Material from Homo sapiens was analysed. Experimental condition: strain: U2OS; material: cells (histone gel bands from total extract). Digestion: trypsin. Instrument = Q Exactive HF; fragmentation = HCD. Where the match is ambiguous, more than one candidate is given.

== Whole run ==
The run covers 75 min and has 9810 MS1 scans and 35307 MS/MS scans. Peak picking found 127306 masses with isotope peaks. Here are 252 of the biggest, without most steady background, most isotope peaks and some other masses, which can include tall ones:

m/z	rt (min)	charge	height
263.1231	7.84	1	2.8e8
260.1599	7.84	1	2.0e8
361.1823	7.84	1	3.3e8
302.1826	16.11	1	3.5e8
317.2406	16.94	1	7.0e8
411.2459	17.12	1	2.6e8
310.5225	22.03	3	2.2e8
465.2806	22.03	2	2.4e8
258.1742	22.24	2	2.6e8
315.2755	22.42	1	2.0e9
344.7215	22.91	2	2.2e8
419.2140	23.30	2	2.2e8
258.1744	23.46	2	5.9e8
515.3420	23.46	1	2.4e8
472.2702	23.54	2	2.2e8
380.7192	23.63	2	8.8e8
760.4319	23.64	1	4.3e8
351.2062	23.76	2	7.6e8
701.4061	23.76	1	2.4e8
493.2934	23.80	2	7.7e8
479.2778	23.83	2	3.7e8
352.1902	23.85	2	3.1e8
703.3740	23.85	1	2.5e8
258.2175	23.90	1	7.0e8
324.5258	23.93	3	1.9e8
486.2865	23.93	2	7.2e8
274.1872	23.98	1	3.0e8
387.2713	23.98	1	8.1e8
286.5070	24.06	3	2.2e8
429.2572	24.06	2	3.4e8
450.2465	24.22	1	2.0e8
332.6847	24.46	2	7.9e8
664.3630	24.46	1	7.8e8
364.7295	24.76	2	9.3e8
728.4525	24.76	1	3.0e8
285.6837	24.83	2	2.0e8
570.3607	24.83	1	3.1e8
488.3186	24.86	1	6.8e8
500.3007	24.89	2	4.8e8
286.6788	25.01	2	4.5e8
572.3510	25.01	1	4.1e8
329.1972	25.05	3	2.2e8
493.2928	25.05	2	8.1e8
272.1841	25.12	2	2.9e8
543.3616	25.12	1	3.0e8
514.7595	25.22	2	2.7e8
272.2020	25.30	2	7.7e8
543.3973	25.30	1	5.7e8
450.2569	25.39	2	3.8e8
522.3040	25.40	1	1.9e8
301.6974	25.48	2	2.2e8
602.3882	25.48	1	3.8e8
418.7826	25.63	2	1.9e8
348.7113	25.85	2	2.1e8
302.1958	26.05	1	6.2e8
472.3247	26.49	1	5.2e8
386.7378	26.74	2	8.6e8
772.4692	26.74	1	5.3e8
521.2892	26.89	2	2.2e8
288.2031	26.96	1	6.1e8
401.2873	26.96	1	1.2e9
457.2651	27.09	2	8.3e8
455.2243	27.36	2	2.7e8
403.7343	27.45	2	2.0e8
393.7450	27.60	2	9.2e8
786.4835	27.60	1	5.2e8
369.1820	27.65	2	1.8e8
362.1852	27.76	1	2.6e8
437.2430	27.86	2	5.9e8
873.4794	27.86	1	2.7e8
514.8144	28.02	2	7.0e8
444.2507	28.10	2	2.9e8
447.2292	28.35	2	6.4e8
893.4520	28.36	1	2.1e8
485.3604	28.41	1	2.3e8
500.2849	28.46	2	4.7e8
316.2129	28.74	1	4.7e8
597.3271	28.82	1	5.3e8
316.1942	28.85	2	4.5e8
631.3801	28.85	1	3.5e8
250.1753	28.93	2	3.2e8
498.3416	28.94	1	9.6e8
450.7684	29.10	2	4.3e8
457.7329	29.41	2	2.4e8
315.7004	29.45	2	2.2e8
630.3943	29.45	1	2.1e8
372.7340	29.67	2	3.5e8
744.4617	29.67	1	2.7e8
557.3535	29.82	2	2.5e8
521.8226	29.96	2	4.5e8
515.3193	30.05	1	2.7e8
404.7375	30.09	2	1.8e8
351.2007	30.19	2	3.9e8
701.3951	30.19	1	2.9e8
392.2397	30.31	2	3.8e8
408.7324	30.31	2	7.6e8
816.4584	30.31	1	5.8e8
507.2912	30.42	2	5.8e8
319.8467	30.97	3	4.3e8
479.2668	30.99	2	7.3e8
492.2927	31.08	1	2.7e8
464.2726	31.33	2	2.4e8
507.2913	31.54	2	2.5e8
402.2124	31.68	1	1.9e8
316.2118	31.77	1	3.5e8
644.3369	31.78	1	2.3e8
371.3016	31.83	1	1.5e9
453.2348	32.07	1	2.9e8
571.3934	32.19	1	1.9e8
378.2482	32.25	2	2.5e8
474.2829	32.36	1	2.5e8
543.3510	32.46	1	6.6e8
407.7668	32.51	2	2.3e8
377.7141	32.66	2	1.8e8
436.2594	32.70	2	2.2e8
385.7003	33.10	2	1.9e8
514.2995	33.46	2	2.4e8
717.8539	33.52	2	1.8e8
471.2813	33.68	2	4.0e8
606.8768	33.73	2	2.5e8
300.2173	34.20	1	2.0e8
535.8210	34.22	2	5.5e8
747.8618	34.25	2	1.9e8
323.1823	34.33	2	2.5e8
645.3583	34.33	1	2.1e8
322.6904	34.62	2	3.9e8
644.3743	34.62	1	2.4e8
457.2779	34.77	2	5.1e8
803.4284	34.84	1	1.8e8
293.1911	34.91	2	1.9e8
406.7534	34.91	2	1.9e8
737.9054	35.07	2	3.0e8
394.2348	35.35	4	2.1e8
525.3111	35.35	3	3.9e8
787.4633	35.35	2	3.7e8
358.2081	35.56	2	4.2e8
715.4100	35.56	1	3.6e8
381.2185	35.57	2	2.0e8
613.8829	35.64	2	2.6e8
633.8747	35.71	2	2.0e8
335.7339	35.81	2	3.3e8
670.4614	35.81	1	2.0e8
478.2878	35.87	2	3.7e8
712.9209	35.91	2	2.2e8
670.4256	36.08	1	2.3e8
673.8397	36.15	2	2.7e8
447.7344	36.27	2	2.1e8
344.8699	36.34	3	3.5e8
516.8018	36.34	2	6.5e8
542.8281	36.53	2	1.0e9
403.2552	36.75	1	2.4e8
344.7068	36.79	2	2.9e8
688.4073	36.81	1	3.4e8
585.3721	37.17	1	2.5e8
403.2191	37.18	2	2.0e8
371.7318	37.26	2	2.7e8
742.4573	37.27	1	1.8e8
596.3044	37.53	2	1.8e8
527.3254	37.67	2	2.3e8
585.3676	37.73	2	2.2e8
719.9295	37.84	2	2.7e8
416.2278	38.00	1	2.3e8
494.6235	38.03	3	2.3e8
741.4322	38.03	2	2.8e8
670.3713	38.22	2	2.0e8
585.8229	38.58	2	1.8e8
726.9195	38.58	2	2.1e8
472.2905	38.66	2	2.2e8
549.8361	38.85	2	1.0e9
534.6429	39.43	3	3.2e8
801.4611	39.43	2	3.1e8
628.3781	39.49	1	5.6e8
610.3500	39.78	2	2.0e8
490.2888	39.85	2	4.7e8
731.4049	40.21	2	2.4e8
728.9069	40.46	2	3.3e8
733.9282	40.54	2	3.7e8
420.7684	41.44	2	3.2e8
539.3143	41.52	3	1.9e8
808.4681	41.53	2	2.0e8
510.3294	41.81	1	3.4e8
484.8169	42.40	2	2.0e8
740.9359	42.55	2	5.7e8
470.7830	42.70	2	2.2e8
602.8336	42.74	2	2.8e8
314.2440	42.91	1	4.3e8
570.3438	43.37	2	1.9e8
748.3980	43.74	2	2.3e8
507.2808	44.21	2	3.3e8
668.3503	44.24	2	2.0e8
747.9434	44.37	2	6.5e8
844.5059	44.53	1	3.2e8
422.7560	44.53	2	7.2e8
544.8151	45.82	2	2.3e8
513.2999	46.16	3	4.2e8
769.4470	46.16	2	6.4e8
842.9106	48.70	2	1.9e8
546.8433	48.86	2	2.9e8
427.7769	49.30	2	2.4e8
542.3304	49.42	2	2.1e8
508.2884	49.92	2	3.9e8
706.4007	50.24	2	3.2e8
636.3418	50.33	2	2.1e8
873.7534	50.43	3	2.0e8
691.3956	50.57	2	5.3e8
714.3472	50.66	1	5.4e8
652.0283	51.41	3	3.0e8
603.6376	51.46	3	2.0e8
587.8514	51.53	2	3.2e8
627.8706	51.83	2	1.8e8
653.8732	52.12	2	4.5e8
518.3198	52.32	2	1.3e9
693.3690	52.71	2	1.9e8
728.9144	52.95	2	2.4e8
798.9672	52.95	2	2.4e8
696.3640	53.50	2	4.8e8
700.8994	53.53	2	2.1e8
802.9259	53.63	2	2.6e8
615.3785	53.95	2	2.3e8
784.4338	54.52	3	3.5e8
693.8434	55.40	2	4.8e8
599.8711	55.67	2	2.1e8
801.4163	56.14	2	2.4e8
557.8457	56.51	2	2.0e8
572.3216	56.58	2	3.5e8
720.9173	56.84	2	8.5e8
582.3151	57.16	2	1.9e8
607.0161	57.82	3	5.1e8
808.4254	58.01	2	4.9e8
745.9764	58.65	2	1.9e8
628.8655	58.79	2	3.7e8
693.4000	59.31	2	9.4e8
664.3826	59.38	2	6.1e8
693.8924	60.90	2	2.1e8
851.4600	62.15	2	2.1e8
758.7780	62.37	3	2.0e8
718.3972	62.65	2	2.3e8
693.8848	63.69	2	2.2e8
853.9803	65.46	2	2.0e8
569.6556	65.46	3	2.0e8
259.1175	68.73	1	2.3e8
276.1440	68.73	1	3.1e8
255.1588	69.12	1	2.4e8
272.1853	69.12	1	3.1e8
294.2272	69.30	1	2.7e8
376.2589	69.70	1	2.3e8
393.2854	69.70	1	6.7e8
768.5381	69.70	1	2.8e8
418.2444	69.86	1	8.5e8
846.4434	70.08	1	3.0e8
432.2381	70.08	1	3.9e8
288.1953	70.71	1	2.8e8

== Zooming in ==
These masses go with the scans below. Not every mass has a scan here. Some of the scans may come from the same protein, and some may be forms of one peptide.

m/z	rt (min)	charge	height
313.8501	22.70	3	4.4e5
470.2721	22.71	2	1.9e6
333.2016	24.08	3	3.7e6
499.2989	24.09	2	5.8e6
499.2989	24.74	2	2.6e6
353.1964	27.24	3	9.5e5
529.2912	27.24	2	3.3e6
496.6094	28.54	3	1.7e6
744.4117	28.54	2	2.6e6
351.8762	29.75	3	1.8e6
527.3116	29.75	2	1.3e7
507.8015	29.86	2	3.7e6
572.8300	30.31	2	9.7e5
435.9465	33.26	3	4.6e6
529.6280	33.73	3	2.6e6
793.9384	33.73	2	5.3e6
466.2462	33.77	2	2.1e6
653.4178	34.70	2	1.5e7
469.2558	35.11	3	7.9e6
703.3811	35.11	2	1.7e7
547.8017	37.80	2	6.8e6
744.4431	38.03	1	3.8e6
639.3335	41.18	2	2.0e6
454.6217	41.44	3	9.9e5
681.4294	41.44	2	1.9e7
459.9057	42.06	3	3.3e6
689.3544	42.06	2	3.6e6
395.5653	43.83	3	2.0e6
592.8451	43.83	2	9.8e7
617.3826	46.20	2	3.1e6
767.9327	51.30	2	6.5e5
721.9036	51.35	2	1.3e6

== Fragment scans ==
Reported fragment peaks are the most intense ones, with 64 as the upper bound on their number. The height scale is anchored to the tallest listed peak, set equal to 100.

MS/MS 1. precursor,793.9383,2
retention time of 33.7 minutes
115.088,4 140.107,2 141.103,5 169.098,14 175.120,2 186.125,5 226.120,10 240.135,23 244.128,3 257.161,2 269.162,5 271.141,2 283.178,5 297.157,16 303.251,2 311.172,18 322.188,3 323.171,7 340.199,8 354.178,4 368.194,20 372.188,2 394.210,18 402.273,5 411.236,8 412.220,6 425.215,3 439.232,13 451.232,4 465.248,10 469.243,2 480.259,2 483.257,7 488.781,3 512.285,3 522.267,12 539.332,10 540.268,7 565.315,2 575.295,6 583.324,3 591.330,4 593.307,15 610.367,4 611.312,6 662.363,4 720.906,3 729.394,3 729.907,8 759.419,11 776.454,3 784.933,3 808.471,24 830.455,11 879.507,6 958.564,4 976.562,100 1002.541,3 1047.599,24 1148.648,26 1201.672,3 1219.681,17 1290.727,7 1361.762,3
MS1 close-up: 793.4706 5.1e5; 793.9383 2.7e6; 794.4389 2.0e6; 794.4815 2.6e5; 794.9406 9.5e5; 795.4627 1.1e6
What it could be:
1) GAPAAATAPAPTAHK[Propionyl]AK | 85%
Protein: Histone H1.10 (H1-10, Q92522)
Labelled peaks: 402.273 -> y3, 539.332 -> y4, 610.367 -> y5, 808.471 -> y7, 879.507 -> y8, 976.562 -> y9, 488.781 -> y9²⁺, 1047.599 -> y10, 1148.648 -> y11, 1219.681 -> y12, 1290.727 -> y13, 1361.762 -> y14, 729.907 -> y15²⁺, 226.120 -> b3, 297.157 -> b4, 368.194 -> b5, 439.232 -> b6, 611.312 -> b8, 593.307 -> b14²⁺, 1201.672 -> y12-H2O, 720.906 -> y15-H2O²⁺, 522.267 -> b7-H2O, 269.162 -> a4, 340.199 -> a5, 411.236 -> a6, 583.324 -> a8, 784.933 -> parent-H2O²⁺, 141.103 -> int. AP-CO, 169.098 -> int. AP, 240.135 -> int. APA, 244.128 -> int. AAT, 311.172 -> int. APAA, 322.188 -> int. HK[Propionyl], 412.220 -> int. PAAAT, 483.257 -> int. PAAATA, 575.295 -> int. PAPTAH, 591.330 -> int. PTAHK[Propionyl], 662.363 -> int. PTAHK[Propionyl]A

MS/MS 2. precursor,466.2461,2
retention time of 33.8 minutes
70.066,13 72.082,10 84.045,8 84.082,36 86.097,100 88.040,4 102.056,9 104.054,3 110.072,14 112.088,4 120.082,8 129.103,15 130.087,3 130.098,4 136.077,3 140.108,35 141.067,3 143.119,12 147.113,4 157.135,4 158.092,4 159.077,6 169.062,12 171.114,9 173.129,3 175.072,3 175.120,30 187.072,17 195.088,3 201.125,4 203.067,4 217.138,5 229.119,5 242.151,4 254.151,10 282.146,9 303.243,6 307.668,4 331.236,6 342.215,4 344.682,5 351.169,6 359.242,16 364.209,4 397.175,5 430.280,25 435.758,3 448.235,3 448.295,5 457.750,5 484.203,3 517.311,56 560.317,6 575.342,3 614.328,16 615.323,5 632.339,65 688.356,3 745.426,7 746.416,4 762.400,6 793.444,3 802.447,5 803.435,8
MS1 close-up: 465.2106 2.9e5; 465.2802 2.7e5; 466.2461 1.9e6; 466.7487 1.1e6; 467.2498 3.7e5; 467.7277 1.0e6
What it could be:
1) EGLDSAK[Propionyl]R | 90%
Protein: Tyrosine--tRNA ligase, mitochondrial (YARS2, Q9Y2Z4)
Labelled peaks: 175.120 -> y1, 359.242 -> y2, 430.280 -> y3, 517.311 -> y4, 632.339 -> y5, 745.426 -> y6, 802.447 -> y7, 187.072 -> b2, 158.092 -> y1-NH3, 342.215 -> y2-NH3, 614.328 -> y5-H2O, 307.668 -> y5-H2O²⁺, 364.209 -> y6-H2O²⁺, 169.062 -> b2-H2O, 282.146 -> b3-H2O, 397.175 -> b4-H2O, 484.203 -> b5-H2O, 102.056 -> a1, 159.077 -> a2, 143.119 -> int. GL-CO, 171.114 -> int. GL, 175.072 -> int. DS-CO, 201.125 -> int. LD-CO, 203.067 -> int. DS, 229.119 -> int. LD, 84.045 -> E-H2O immonium, 86.097 -> L/I immonium, 88.040 -> D immonium, 112.088 -> R-NH3 immonium

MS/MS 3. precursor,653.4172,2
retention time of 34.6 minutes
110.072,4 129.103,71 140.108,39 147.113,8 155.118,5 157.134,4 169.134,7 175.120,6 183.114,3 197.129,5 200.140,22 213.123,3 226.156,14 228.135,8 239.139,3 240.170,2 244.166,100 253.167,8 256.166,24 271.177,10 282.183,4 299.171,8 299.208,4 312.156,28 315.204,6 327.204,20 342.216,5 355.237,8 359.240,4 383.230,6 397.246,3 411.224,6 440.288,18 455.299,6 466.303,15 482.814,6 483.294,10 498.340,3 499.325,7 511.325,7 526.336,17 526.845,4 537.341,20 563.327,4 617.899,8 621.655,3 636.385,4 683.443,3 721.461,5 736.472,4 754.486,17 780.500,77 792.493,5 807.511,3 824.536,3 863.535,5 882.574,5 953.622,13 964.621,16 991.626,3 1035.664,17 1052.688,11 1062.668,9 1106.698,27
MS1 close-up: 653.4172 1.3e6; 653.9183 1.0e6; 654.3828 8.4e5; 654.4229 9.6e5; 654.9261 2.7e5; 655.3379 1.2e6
What it could be:
1) KAAK[Propionyl]PSVPKVPK | 80%
2) KAAK[Propionyl]PSVKPVPK | 5%
The order of two neighbouring residues is in doubt.
Protein: Histone H1.10 (H1-10, Q92522), if the peptide is right
Labelled peaks, taking the likeliest candidate: 147.113 -> y1, 244.166 -> y2, 754.486 -> y7, 1035.664 -> y9, 1106.698 -> y10, 200.140 -> b2, 271.177 -> b3, 455.299 -> b4, 1062.668 -> b10, 129.103 -> y1-H2O, 226.156 -> y2-H2O, 736.472 -> y7-H2O, 183.114 -> b2-NH3, 253.167 -> b3-H2O, 327.204 -> int. AAK[Propionyl]

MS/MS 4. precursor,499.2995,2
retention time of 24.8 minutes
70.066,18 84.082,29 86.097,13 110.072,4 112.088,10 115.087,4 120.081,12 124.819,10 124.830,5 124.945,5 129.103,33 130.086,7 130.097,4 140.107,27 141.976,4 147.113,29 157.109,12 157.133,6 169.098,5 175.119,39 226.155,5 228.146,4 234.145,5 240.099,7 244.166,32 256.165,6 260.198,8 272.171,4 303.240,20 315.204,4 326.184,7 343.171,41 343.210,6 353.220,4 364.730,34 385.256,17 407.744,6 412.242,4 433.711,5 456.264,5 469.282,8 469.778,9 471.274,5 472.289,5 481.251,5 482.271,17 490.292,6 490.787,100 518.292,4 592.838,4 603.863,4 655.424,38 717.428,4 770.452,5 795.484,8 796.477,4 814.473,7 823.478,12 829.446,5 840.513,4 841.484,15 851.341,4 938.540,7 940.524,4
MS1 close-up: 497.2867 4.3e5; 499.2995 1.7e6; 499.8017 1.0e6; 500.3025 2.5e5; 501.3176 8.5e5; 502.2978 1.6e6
What it could be:
1) RADKK[Propionyl]PAR | 70%
2) RADK[Propionyl]KPAR | 20%
Same sequence; the site is what is uncertain.
Protein: Histone H1.10 (H1-10, Q92522)
Labelled peaks, taking the likeliest candidate: 175.119 -> y1, 343.210 -> y3, 655.424 -> y5, 770.452 -> y6, 841.484 -> y7, 228.146 -> b2, 343.171 -> b3, 471.274 -> b4, 823.478 -> b7, 412.242 -> b7²⁺, 157.109 -> y1-H2O, 326.184 -> y3-NH3, 795.484 -> a7, 490.292 -> parent-H2O²⁺, 490.787 -> parent-NH3²⁺, 353.220 -> int. K[Propionyl]PA, 70.066 -> P immonium, 84.082 -> K-NH3 immonium, 112.088 -> R-NH3 immonium

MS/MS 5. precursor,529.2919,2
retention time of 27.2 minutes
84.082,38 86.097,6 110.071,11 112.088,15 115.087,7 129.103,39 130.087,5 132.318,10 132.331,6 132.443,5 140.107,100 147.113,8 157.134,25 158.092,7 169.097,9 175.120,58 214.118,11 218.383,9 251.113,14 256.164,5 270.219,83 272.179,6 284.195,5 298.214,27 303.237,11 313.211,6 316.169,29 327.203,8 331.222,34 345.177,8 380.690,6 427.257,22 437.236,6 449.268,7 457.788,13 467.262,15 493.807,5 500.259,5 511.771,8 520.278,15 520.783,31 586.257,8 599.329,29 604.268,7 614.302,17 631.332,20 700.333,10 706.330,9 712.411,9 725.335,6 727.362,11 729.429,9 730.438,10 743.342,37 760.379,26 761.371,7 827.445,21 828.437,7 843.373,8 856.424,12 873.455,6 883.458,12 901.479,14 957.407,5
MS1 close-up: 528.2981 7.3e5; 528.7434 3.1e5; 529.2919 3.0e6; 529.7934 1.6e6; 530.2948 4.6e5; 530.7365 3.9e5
What it could be:
1) K[Propionyl]LEGGGERR | 85%
Protein: Histone H1.10 (H1-10, Q92522)
Labelled peaks: 175.120 -> y1, 331.222 -> y2, 631.332 -> y6, 316.169 -> y6²⁺, 760.379 -> y7, 380.690 -> y7²⁺, 873.455 -> y8, 437.236 -> y8²⁺, 298.214 -> b2, 427.257 -> b3, 727.362 -> b7, 883.458 -> b8, 158.092 -> y1-NH3, 313.211 -> y2-H2O, 500.259 -> y4-NH3, 614.302 -> y6-NH3, 743.342 -> y7-NH3, 856.424 -> y8-NH3, 157.134 -> a1, 270.219 -> a2, 520.783 -> parent-NH3²⁺, 86.097 -> L/I immonium, 112.088 -> R-NH3 immonium

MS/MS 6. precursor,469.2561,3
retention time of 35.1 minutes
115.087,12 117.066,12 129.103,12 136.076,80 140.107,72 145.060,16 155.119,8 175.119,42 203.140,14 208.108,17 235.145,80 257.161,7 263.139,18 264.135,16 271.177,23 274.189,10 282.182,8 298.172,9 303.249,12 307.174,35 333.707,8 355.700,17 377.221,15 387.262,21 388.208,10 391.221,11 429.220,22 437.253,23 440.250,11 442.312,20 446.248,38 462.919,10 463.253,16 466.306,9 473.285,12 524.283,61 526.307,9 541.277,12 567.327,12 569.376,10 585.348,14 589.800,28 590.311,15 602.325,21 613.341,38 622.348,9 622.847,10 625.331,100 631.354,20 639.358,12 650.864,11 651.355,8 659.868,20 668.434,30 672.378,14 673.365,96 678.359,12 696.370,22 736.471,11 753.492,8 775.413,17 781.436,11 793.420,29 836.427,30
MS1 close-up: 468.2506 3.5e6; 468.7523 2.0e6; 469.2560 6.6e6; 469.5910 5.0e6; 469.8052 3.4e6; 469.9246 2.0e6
What it could be:
1) SGQRK[Propionyl]PATSYVR | 90%
Protein: Large ribosomal subunit protein eL28 (RPL28, P46779)
Labelled peaks: 175.119 -> y1, 274.189 -> y2, 437.253 -> y3, 524.283 -> y4, 625.331 -> y5, 696.370 -> y6, 793.420 -> y7, 567.327 -> y9²⁺, 631.354 -> y10²⁺, 659.868 -> y11²⁺, 440.250 -> y11³⁺, 145.060 -> b2, 429.220 -> b4, 613.341 -> b5, 307.174 -> b5²⁺, 355.700 -> b6²⁺, 781.436 -> b7, 391.221 -> b7²⁺, 257.161 -> y2-NH3, 678.359 -> y6-H2O, 775.413 -> y7-H2O, 388.208 -> y7-H2O²⁺, 622.348 -> y10-H2O²⁺, 622.847 -> y10-NH3²⁺, 650.864 -> y11-H2O²⁺, 651.355 -> y11-NH3²⁺, 298.172 -> b5-H2O²⁺, 117.066 -> a2, 585.348 -> a5, 463.253 -> parent-H2O³⁺, 235.145 -> int. YV-CO, 263.139 -> int. YV, 282.182 -> int. K[Propionyl]P, 526.307 -> int. GQRK[Propionyl], 136.076 -> Y immonium

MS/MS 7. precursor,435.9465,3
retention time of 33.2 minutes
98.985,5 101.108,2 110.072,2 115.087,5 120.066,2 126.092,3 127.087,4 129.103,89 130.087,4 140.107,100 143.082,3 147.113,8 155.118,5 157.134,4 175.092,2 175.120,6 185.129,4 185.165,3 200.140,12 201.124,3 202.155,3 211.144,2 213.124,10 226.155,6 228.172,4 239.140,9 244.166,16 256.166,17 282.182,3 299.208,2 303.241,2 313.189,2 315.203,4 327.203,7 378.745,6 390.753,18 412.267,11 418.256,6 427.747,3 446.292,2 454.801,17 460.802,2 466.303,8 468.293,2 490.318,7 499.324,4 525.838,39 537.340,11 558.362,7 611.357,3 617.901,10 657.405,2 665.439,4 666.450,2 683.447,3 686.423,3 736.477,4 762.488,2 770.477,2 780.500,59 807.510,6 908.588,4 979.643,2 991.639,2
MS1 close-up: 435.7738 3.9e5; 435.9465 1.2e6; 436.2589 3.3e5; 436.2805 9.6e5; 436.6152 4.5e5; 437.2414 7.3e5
What it could be:
1) K[Propionyl]AAKPSVPKVPK | 40%
Protein: Histone H1.10 (H1-10, Q92522), if the peptide is right
Labelled peaks: 147.113 -> y1, 244.166 -> y2, 490.318 -> y9²⁺, 525.838 -> y10²⁺, 256.166 -> b2, 327.203 -> b3, 418.256 -> b8²⁺, 129.103 -> y1-H2O, 130.087 -> y1-NH3, 226.155 -> y2-H2O, 736.477 -> y7-H2O, 239.140 -> b2-NH3, 157.134 -> a1, 228.172 -> a2, 299.208 -> a3, 313.189 -> int. KPS, 101.108 -> K immonium

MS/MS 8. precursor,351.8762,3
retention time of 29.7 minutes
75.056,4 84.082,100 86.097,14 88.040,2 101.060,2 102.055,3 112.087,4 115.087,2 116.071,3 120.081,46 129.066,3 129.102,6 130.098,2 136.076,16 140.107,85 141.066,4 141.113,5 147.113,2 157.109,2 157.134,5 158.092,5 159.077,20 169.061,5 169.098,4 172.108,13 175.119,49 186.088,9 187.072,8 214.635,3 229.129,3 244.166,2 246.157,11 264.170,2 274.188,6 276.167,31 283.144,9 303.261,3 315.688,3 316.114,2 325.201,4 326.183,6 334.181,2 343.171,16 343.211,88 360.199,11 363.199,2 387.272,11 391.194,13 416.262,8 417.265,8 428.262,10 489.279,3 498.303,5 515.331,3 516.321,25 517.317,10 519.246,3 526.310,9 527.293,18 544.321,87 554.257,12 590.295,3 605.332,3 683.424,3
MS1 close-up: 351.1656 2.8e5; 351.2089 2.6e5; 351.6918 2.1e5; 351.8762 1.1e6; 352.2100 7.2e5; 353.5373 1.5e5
What it could be:
1) RADK[Propionyl]K[Propionyl]PAR | 90%
Protein: Histone H1.10 (H1-10, Q92522)
Labelled peaks: 175.119 -> y1, 246.157 -> y2, 343.211 -> y3, 172.108 -> y3²⁺, 264.170 -> y4²⁺, 276.167 -> y6³⁺, 343.171 -> b3, 527.293 -> b4, 157.109 -> y1-H2O, 158.092 -> y1-NH3, 229.129 -> y2-NH3, 325.201 -> y3-H2O, 326.183 -> y3-NH3, 88.040 -> D immonium, 112.087 -> R-NH3 immonium

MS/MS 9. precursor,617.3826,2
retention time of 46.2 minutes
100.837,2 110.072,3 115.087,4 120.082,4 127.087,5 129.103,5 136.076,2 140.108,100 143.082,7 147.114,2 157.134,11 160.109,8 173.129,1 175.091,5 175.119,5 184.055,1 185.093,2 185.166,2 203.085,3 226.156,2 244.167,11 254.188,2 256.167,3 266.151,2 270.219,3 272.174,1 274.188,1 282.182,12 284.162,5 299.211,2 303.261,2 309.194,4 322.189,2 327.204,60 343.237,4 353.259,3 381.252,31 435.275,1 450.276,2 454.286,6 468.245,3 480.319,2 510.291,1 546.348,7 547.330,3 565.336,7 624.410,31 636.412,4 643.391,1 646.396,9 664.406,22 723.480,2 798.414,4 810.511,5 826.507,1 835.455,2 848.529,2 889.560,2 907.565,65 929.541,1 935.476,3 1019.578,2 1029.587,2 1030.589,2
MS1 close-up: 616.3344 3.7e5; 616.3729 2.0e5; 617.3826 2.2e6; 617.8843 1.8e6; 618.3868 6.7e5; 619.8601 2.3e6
What it could be:
1) AAK[Propionyl]PSVPK[Propionyl]VPK | 90%
Protein: Histone H1.10 (H1-10, Q92522)
Labelled peaks: 147.114 -> y1, 244.167 -> y2, 343.237 -> y3, 624.410 -> y5, 723.480 -> y6, 810.511 -> y7, 907.565 -> y8, 454.286 -> y8²⁺, 546.348 -> y9²⁺, 143.082 -> b2, 327.204 -> b3, 129.103 -> y1-H2O, 226.156 -> y2-H2O, 889.560 -> y8-H2O, 309.194 -> b3-H2O, 115.087 -> a2, 299.211 -> a3, 185.093 -> int. PS, 254.188 -> int. K[Propionyl]P-CO, 256.167 -> int. AK[Propionyl], 266.151 -> int. PSV-H2O, 282.182 -> int. K[Propionyl]P, 284.162 -> int. PSV, 381.252 -> int. VPK[Propionyl], 480.319 -> int. VPK[Propionyl]V, 565.336 -> int. PSVPK[Propionyl], 664.406 -> int. PSVPK[Propionyl]V

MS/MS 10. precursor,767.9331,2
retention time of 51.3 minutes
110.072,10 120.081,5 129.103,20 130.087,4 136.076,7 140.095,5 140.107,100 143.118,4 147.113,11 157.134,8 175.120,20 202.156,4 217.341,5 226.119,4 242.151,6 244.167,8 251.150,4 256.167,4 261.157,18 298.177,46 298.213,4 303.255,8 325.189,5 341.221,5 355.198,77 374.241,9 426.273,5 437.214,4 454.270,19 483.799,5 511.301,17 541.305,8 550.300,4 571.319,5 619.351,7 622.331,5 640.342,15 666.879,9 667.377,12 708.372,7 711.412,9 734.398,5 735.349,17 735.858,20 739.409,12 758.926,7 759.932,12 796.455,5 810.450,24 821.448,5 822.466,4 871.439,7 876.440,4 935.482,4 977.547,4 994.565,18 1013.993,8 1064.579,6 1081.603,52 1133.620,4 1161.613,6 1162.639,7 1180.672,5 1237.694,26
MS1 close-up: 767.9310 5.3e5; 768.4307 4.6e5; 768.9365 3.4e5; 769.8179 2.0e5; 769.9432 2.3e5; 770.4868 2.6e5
What it could be:
1) K[Propionyl]PATSYVRTTINK | 30%
Protein: Large ribosomal subunit protein eL28 (RPL28, P46779), if the peptide is right
Labelled peaks: 147.113 -> y1, 261.157 -> y2, 374.241 -> y3, 994.565 -> y8, 1081.603 -> y9, 454.270 -> b4, 541.305 -> b5, 1161.613 -> b10, 129.103 -> y1-H2O, 130.087 -> y1-NH3, 977.547 -> y8-NH3, 1064.579 -> y9-NH3, 666.879 -> y12-H2O²⁺, 157.134 -> a1, 426.273 -> a4, 758.926 -> parent-H2O²⁺, 136.076 -> Y immonium, 667.377 -> y12-H2O²⁺ isotope

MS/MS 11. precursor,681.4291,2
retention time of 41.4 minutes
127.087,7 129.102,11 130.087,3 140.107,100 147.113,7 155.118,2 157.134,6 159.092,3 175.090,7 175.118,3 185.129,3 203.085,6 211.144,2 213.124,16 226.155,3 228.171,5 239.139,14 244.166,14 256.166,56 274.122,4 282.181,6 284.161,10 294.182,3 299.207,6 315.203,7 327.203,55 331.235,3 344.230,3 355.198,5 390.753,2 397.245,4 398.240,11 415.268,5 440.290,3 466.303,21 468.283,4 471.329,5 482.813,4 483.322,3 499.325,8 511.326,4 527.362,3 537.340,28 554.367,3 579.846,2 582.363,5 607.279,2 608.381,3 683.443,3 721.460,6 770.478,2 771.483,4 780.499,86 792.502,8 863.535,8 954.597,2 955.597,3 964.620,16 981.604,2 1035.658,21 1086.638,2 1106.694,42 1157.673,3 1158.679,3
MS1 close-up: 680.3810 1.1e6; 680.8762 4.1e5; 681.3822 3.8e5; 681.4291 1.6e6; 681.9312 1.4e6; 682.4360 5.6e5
Relative to scan 9, this peptide measures about 128.09 Da heavier. Shared peaks include scan 9's y1 and y2. Moved by the same mass: that scan's y3 to 471.329 (y4 here), y8 to 1035.658 (y9 here).
What it could be:
1) K[Propionyl]AAK[Propionyl]PSVPKVPK | 85%
Protein: Histone H1.10 (H1-10, Q92522)
Labelled peaks: 147.113 -> y1, 244.166 -> y2, 471.329 -> y4, 1035.658 -> y9, 1106.694 -> y10, 256.166 -> b2, 327.203 -> b3, 511.326 -> b4, 608.381 -> b5, 129.102 -> y1-H2O, 130.087 -> y1-NH3, 226.155 -> y2-H2O, 239.139 -> b2-NH3, 157.134 -> a1, 228.171 -> a2, 299.207 -> a3, 284.161 -> int. PSV, 468.283 -> int. K[Propionyl]PSV

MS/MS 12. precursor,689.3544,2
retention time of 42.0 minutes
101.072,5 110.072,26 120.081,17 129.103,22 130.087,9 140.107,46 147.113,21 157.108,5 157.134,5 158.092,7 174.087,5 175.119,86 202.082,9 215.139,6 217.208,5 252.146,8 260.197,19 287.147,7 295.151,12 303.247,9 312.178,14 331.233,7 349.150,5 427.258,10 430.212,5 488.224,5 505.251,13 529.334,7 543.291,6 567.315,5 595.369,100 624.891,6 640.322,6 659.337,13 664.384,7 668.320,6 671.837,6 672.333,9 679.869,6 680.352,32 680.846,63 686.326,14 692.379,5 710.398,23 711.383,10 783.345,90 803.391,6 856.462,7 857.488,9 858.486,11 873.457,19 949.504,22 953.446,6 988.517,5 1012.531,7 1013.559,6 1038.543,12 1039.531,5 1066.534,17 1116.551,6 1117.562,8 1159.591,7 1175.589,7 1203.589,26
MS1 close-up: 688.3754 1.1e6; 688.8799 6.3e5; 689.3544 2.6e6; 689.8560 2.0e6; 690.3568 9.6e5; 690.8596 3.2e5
What it could be:
1) NSFRYN[Deamidated]GLIHR | 99%
Protein: Large ribosomal subunit protein eL28 (RPL28, P46779)
Labelled peaks: 175.119 -> y1, 312.178 -> y2, 595.369 -> y5, 710.398 -> y6, 873.457 -> y7, 202.082 -> b2, 349.150 -> b3, 505.251 -> b4, 668.320 -> b5, 783.345 -> b6, 953.446 -> b8, 1066.534 -> b9, 1203.589 -> b10, 157.108 -> y1-H2O, 158.092 -> y1-NH3, 295.151 -> y2-NH3, 1012.531 -> y8-NH3, 1159.591 -> y9-NH3, 488.224 -> b4-NH3, 174.087 -> a2, 640.322 -> a5, 1038.543 -> a9, 680.352 -> parent-H2O²⁺, 680.846 -> parent-NH3²⁺, 110.072 -> H immonium, 120.081 -> F immonium

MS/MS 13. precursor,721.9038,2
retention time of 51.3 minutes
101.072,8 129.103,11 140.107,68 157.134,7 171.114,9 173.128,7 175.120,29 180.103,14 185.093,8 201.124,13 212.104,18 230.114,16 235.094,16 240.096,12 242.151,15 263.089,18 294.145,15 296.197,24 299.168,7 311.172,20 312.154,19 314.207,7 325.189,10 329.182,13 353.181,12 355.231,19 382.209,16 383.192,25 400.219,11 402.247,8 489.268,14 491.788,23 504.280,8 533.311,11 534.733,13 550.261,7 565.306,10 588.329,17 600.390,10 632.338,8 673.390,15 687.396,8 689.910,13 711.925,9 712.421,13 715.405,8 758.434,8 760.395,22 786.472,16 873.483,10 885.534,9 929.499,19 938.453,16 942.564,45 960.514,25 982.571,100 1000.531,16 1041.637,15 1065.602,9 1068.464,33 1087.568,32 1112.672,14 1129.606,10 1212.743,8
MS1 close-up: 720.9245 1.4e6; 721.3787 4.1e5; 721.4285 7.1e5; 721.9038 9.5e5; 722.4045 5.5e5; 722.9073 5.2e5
What it could be:
1) LGK[Propionyl]SAGNAVWLNR selected as M+1 | 90%
Protein: Tyrosine--tRNA ligase, mitochondrial (YARS2, Q9Y2Z4)
Labelled peaks: 175.120 -> y1, 402.247 -> y3, 588.329 -> y4, 687.396 -> y5, 758.434 -> y6, 929.499 -> y8, 1000.531 -> y9, 1087.568 -> y10, 171.114 -> b2, 355.231 -> b3

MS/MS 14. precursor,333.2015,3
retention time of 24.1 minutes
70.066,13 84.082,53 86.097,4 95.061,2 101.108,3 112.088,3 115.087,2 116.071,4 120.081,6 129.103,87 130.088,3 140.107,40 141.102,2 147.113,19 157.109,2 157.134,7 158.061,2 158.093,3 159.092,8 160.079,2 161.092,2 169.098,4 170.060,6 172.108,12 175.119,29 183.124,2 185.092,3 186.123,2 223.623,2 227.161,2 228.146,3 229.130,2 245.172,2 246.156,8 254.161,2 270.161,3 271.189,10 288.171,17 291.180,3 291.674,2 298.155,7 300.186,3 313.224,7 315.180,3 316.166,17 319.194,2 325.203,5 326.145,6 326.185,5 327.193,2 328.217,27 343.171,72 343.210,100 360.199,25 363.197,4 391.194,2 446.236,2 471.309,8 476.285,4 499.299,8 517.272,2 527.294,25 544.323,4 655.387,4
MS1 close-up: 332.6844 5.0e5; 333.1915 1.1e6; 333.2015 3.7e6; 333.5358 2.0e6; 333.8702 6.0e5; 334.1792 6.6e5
Compared with scan 8, the neutral mass is about 56.02 Da lighter. Shared peaks include that scan's b3, b4, y1, y2, y3 and y3²⁺.
What it could be:
1) RADK[Propionyl]KPAR | 90%
Protein: Histone H1.10 (H1-10, Q92522)
Labelled peaks: 175.119 -> y1, 246.156 -> y2, 343.210 -> y3, 172.108 -> y3²⁺, 471.309 -> y4, 328.217 -> y5²⁺, 228.146 -> b2, 343.171 -> b3, 527.294 -> b4, 655.387 -> b5, 157.109 -> y1-H2O, 158.093 -> y1-NH3, 229.130 -> y2-NH3, 326.185 -> y3-NH3, 326.145 -> b3-NH3, 319.194 -> b5-H2O²⁺, 315.180 -> a3, 499.299 -> parent²⁺, 141.102 -> int. PA-CO, 169.098 -> int. PA, 313.224 -> int. K[Propionyl]K, 70.066 -> P immonium, 84.082 -> K-NH3 immonium, 101.108 -> K immonium, 112.088 -> R-NH3 immonium

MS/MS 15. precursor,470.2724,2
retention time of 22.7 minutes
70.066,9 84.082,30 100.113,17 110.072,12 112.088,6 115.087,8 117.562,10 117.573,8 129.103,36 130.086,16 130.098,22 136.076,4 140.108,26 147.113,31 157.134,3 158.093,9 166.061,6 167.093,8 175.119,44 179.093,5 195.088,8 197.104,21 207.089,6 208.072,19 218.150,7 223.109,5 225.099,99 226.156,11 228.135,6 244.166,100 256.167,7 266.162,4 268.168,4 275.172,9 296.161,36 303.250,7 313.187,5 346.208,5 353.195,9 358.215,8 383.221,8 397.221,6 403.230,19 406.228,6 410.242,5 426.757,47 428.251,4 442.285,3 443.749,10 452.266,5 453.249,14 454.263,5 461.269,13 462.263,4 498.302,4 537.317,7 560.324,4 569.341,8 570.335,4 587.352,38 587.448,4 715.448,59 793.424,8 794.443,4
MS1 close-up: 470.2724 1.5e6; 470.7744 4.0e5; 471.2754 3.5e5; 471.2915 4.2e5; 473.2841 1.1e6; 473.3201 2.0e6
What it could be:
1) SHKK[Propionyl]GAGAK | 90%
Protein: Histone H1.10 (H1-10, Q92522)
Labelled peaks: 147.113 -> y1, 218.150 -> y2, 275.172 -> y3, 346.208 -> y4, 403.230 -> y5, 587.352 -> y6, 715.448 -> y7, 426.757 -> y8²⁺, 225.099 -> b2, 353.195 -> b3, 537.317 -> b4, 397.221 -> b8²⁺, 129.103 -> y1-H2O, 130.086 -> y1-NH3, 207.089 -> b2-H2O, 197.104 -> a2, 461.269 -> parent-H2O²⁺, 266.162 -> int. HK, 313.187 -> int. K[Propionyl]GA, 84.082 -> K-NH3 immonium, 110.072 -> H immonium

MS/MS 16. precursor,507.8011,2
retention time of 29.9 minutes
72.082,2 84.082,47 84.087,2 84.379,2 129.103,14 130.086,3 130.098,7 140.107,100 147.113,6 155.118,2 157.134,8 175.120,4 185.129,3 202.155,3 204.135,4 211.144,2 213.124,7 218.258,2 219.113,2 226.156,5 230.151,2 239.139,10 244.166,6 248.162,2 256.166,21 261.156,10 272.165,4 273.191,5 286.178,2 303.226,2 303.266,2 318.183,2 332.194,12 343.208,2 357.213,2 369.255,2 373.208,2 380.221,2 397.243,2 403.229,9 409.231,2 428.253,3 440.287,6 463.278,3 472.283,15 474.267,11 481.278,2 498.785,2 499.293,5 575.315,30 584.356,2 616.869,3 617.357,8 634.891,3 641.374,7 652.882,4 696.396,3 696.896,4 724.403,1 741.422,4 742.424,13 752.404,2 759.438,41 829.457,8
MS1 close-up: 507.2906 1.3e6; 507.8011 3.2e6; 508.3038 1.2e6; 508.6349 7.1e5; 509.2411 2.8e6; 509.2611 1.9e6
What it could be:
1) AK[Propionyl]K[Propionyl]TAAAGGK | 90%
Protein: Histone H1.10 (H1-10, Q92522)
Labelled peaks: 147.113 -> y1, 204.135 -> y2, 261.156 -> y3, 332.194 -> y4, 403.229 -> y5, 474.267 -> y6, 575.315 -> y7, 759.438 -> y8, 380.221 -> y8²⁺, 472.283 -> y9²⁺, 256.166 -> b2, 440.287 -> b3, 129.103 -> y1-H2O, 130.086 -> y1-NH3, 741.422 -> y8-H2O, 463.278 -> y9-H2O²⁺, 239.139 -> b2-NH3, 499.293 -> parent-NH3²⁺, 286.178 -> int. K[Propionyl]T, 357.213 -> int. K[Propionyl]TA, 428.253 -> int. K[Propionyl]TAA, 84.082 -> K-NH3 immonium

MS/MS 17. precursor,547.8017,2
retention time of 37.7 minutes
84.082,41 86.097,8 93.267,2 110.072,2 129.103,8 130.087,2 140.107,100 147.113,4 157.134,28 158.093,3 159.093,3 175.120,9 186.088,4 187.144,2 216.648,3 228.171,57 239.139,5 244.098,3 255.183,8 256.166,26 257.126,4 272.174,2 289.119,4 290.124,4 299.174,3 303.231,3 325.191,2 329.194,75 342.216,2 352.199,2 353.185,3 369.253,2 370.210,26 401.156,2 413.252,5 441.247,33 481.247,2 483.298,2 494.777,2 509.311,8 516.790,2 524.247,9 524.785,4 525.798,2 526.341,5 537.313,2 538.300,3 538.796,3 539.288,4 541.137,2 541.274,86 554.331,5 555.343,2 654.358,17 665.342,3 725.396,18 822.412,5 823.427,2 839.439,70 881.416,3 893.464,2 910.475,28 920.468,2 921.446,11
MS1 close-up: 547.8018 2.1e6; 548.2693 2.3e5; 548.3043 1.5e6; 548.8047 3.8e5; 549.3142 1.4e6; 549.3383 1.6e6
What it could be:
1) K[Propionyl]ANAIPDGPR | 80%
2) [Propionyl]-KANAIPDGPR | 10%
Same sequence; the site is what is uncertain.
Protein: Tyrosine--tRNA ligase, mitochondrial (YARS2, Q9Y2Z4)
Labelled peaks, taking the likeliest candidate: 175.120 -> y1, 272.174 -> y2, 329.194 -> y3, 541.274 -> y5, 654.358 -> y6, 725.396 -> y7, 839.439 -> y8, 910.475 -> y9, 256.166 -> b2, 370.210 -> b3, 441.247 -> b4, 554.331 -> b5, 823.427 -> b8, 158.093 -> y1-NH3, 524.247 -> y5-NH3, 822.412 -> y8-NH3, 239.139 -> b2-NH3, 352.199 -> b3-H2O, 353.185 -> b3-NH3, 157.134 -> a1, 228.171 -> a2, 342.216 -> a3, 413.252 -> a4, 538.796 -> parent-H2O²⁺, 539.288 -> parent-NH3²⁺, 186.088 -> int. AN, 257.126 -> int. ANA, 299.174 -> int. NAI, 86.097 -> L/I immonium

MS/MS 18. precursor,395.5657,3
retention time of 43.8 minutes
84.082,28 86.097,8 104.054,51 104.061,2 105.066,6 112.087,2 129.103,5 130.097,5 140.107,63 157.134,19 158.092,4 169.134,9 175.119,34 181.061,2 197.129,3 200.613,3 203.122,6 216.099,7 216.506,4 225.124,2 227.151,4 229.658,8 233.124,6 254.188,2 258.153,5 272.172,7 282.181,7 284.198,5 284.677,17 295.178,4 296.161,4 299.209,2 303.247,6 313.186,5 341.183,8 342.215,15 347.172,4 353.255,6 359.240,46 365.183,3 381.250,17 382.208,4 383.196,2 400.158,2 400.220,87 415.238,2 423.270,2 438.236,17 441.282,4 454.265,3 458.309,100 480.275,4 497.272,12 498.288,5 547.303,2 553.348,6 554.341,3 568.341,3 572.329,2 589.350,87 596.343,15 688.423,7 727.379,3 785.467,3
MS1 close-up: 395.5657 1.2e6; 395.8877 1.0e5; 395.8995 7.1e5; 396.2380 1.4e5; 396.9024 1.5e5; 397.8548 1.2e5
What it could be:
1) SQK[Propionyl]PVMVK[Propionyl]R | 90%
Protein: Large ribosomal subunit protein eL28 (RPL28, P46779)
Labelled peaks: 175.119 -> y1, 359.240 -> y2, 458.309 -> y3, 229.658 -> y3²⁺, 589.350 -> y4, 295.178 -> y4²⁺, 688.423 -> y5, 785.467 -> y6, 216.099 -> b2, 400.220 -> b3, 200.613 -> b3²⁺, 497.272 -> b4, 596.343 -> b5, 727.379 -> b6, 158.092 -> y1-NH3, 342.215 -> y2-NH3, 441.282 -> y3-NH3, 572.329 -> y4-NH3, 382.208 -> b3-H2O, 383.196 -> b3-NH3, 169.134 -> int. PV-CO, 197.129 -> int. PV, 254.188 -> int. K[Propionyl]P-CO, 282.181 -> int. K[Propionyl]P, 284.198 -> int. VK[Propionyl], 313.186 -> int. QK[Propionyl], 381.250 -> int. K[Propionyl]PV, 415.238 -> int. MVK[Propionyl], 104.054 -> M immonium, 112.087 -> R-NH3 immonium

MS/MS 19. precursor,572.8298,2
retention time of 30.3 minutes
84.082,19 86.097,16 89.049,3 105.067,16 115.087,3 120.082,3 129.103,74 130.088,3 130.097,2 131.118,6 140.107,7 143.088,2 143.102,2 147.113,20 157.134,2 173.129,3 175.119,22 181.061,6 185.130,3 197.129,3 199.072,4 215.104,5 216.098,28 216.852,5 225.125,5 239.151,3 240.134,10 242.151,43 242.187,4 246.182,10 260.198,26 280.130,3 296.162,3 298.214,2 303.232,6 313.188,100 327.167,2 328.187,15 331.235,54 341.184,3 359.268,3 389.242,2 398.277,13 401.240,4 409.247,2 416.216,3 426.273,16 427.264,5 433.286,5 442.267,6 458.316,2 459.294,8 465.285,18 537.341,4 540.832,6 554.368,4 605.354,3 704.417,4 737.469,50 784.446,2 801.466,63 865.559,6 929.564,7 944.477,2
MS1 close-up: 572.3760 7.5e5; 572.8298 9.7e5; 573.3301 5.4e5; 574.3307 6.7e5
Against scan 18, this peptide measures about 40.03 Da lighter. The peaks in common include that scan's b2, y1 and y3.
What it could be:
1) SQKPVM[Oxidation]VK[Propionyl]R | 85%
Protein: Large ribosomal subunit protein eL28 (RPL28, P46779)
Labelled peaks: 175.119 -> y1, 458.316 -> y3, 605.354 -> y4, 704.417 -> y5, 801.466 -> y6, 401.240 -> y6²⁺, 929.564 -> y7, 465.285 -> y7²⁺, 216.098 -> b2, 737.469 -> y6-CH4SO, 784.446 -> y6-NH3, 433.286 -> y7-CH4SO²⁺, 199.072 -> b2-NH3, 327.167 -> b3-NH3, 540.832 -> parent-CH4SO²⁺, 84.082 -> K-NH3 immonium

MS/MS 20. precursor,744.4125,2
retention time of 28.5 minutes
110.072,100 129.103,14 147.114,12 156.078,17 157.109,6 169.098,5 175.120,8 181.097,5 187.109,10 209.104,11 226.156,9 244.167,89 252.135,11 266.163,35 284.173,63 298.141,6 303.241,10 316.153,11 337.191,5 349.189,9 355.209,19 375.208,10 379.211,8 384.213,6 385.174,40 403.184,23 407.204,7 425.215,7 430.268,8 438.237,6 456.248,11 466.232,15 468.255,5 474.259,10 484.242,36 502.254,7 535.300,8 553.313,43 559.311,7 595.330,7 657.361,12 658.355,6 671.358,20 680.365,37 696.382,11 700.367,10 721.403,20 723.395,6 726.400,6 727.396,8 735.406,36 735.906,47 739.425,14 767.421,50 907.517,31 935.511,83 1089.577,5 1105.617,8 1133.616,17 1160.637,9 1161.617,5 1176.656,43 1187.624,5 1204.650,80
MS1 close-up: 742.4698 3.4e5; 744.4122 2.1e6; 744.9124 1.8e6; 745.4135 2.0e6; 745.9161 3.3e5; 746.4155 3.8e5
What it could be:
1) RGAPAAATAPAPTAHK | 90%
Protein: Histone H1.10 (H1-10, Q92522)
Labelled peaks: 147.114 -> y1, 284.173 -> y2, 355.209 -> y3, 553.313 -> y5, 721.403 -> y7, 595.330 -> b7, 696.382 -> b8, 767.421 -> b9, 384.213 -> b9²⁺, 935.511 -> b11, 468.255 -> b11²⁺, 1133.616 -> b13, 1204.650 -> b14, 671.358 -> b15²⁺, 129.103 -> y1-H2O, 266.163 -> y2-H2O, 535.300 -> y5-H2O, 1089.577 -> y12-NH3, 657.361 -> y15-H2O²⁺, 375.208 -> b9-H2O²⁺, 1187.624 -> b14-NH3, 739.425 -> a9, 907.517 -> a11, 1105.617 -> a13, 1176.656 -> a14, 735.406 -> parent-H2O²⁺, 735.906 -> parent-NH3²⁺, 169.098 -> int. AP, 209.104 -> int. AH, 337.191 -> int. APAP, 407.204 -> int. PTAH, 438.237 -> int. PAPTA, 110.072 -> H immonium

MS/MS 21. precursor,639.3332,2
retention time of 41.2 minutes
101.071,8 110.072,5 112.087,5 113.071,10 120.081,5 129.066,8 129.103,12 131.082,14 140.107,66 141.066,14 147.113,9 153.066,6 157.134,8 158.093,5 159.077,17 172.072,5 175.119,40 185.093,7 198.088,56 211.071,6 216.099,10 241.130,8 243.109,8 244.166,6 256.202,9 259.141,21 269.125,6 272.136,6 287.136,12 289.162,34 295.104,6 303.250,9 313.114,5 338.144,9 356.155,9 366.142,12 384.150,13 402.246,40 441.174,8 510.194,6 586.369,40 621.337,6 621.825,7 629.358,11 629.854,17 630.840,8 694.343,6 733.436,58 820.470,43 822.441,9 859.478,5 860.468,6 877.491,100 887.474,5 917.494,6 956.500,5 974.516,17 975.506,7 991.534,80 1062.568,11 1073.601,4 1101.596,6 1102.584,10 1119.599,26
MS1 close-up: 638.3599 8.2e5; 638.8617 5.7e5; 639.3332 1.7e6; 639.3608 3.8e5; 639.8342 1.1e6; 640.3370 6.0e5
What it could be:
1) GTGANGSFK[Propionyl]LNR | 90%
Protein: Histone H1.10 (H1-10, Q92522)
Labelled peaks: 175.119 -> y1, 289.162 -> y2, 402.246 -> y3, 586.369 -> y4, 733.436 -> y5, 820.470 -> y6, 877.491 -> y7, 991.534 -> y8, 1062.568 -> y9, 1119.599 -> y10, 159.077 -> b2, 216.099 -> b3, 287.136 -> b4, 158.093 -> y1-NH3, 272.136 -> y2-NH3, 859.478 -> y7-H2O, 860.468 -> y7-NH3, 974.516 -> y8-NH3, 141.066 -> b2-H2O, 198.088 -> b3-H2O, 269.125 -> b4-H2O, 384.150 -> b5-NH3, 441.174 -> b6-NH3, 131.082 -> a2, 259.141 -> a4, 101.071 -> int. GA-CO, 129.066 -> int. GA, 172.072 -> int. NG, 243.109 -> int. GAN, 112.087 -> R-NH3 immonium, 120.081 -> F immonium

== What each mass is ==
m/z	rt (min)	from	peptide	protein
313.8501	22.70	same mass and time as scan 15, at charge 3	SHKK[Propionyl]GAGAK	H1-10
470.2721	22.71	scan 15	SHKK[Propionyl]GAGAK	H1-10
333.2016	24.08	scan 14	RADK[Propionyl]KPAR	H1-10
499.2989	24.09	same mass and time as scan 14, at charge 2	RADK[Propionyl]KPAR	H1-10
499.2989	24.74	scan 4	RADKK[Propionyl]PAR (site uncertain)	H1-10
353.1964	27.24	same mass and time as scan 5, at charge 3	K[Propionyl]LEGGGERR	H1-10
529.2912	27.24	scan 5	K[Propionyl]LEGGGERR	H1-10
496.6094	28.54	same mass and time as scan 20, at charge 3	RGAPAAATAPAPTAHK	H1-10
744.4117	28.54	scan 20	RGAPAAATAPAPTAHK	H1-10
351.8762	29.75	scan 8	RADK[Propionyl]K[Propionyl]PAR	H1-10
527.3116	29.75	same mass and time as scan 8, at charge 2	RADK[Propionyl]K[Propionyl]PAR	H1-10
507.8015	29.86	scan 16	AK[Propionyl]K[Propionyl]TAAAGGK	H1-10
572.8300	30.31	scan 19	SQKPVM[Oxidation]VK[Propionyl]R	RPL28
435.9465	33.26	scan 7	K[Propionyl]AAKPSVPKVPK (only a guess)	H1-10, if the peptide is right
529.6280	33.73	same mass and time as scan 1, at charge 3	GAPAAATAPAPTAHK[Propionyl]AK	H1-10
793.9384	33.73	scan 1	GAPAAATAPAPTAHK[Propionyl]AK	H1-10
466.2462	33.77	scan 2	EGLDSAK[Propionyl]R	YARS2
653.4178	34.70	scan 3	KAAK[Propionyl]PSVPKVPK (uncertain)	H1-10, if the peptide is right
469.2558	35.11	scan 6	SGQRK[Propionyl]PATSYVR	RPL28
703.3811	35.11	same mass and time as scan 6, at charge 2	SGQRK[Propionyl]PATSYVR	RPL28
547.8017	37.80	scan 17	K[Propionyl]ANAIPDGPR (site uncertain)	YARS2
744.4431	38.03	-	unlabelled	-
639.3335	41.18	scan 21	GTGANGSFK[Propionyl]LNR	H1-10
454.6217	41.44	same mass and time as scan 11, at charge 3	K[Propionyl]AAK[Propionyl]PSVPKVPK	H1-10
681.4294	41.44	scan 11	K[Propionyl]AAK[Propionyl]PSVPKVPK	H1-10
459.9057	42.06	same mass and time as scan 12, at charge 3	NSFRYN[Deamidated]GLIHR	RPL28
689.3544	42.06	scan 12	NSFRYN[Deamidated]GLIHR	RPL28
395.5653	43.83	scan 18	SQK[Propionyl]PVMVK[Propionyl]R	RPL28
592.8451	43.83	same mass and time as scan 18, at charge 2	SQK[Propionyl]PVMVK[Propionyl]R	RPL28
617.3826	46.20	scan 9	AAK[Propionyl]PSVPK[Propionyl]VPK	H1-10
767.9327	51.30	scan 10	K[Propionyl]PATSYVRTTINK (only a guess)	RPL28, if the peptide is right
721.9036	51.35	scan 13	LGK[Propionyl]SAGNAVWLNR selected as M+1	YARS2

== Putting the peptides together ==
- Scans 1, 4, 5, 8, 9, 11, 14, 15, 16, 20 and 21: 9 peptides of Histone H1.10 (H1-10, Q92522). These scans cover residues 107-118, 120-145, 156-163, 171-179, 186-195 and 199-210 of its 213 residues. Scans 3 and 7 may belong here too.
- Scans 2, 13 and 17: 3 peptides of Tyrosine--tRNA ligase, mitochondrial (YARS2, Q9Y2Z4). These scans cover residues 282-294, 361-368 and 415-424 of its 477 residues.
- Scans 6, 12, 18 and 19: 3 peptides of Large ribosomal subunit protein eL28 (RPL28, P46779). These scans cover residues 36-46, 68-79 and 120-128 of its 137 residues. Scan 10 may belong here too.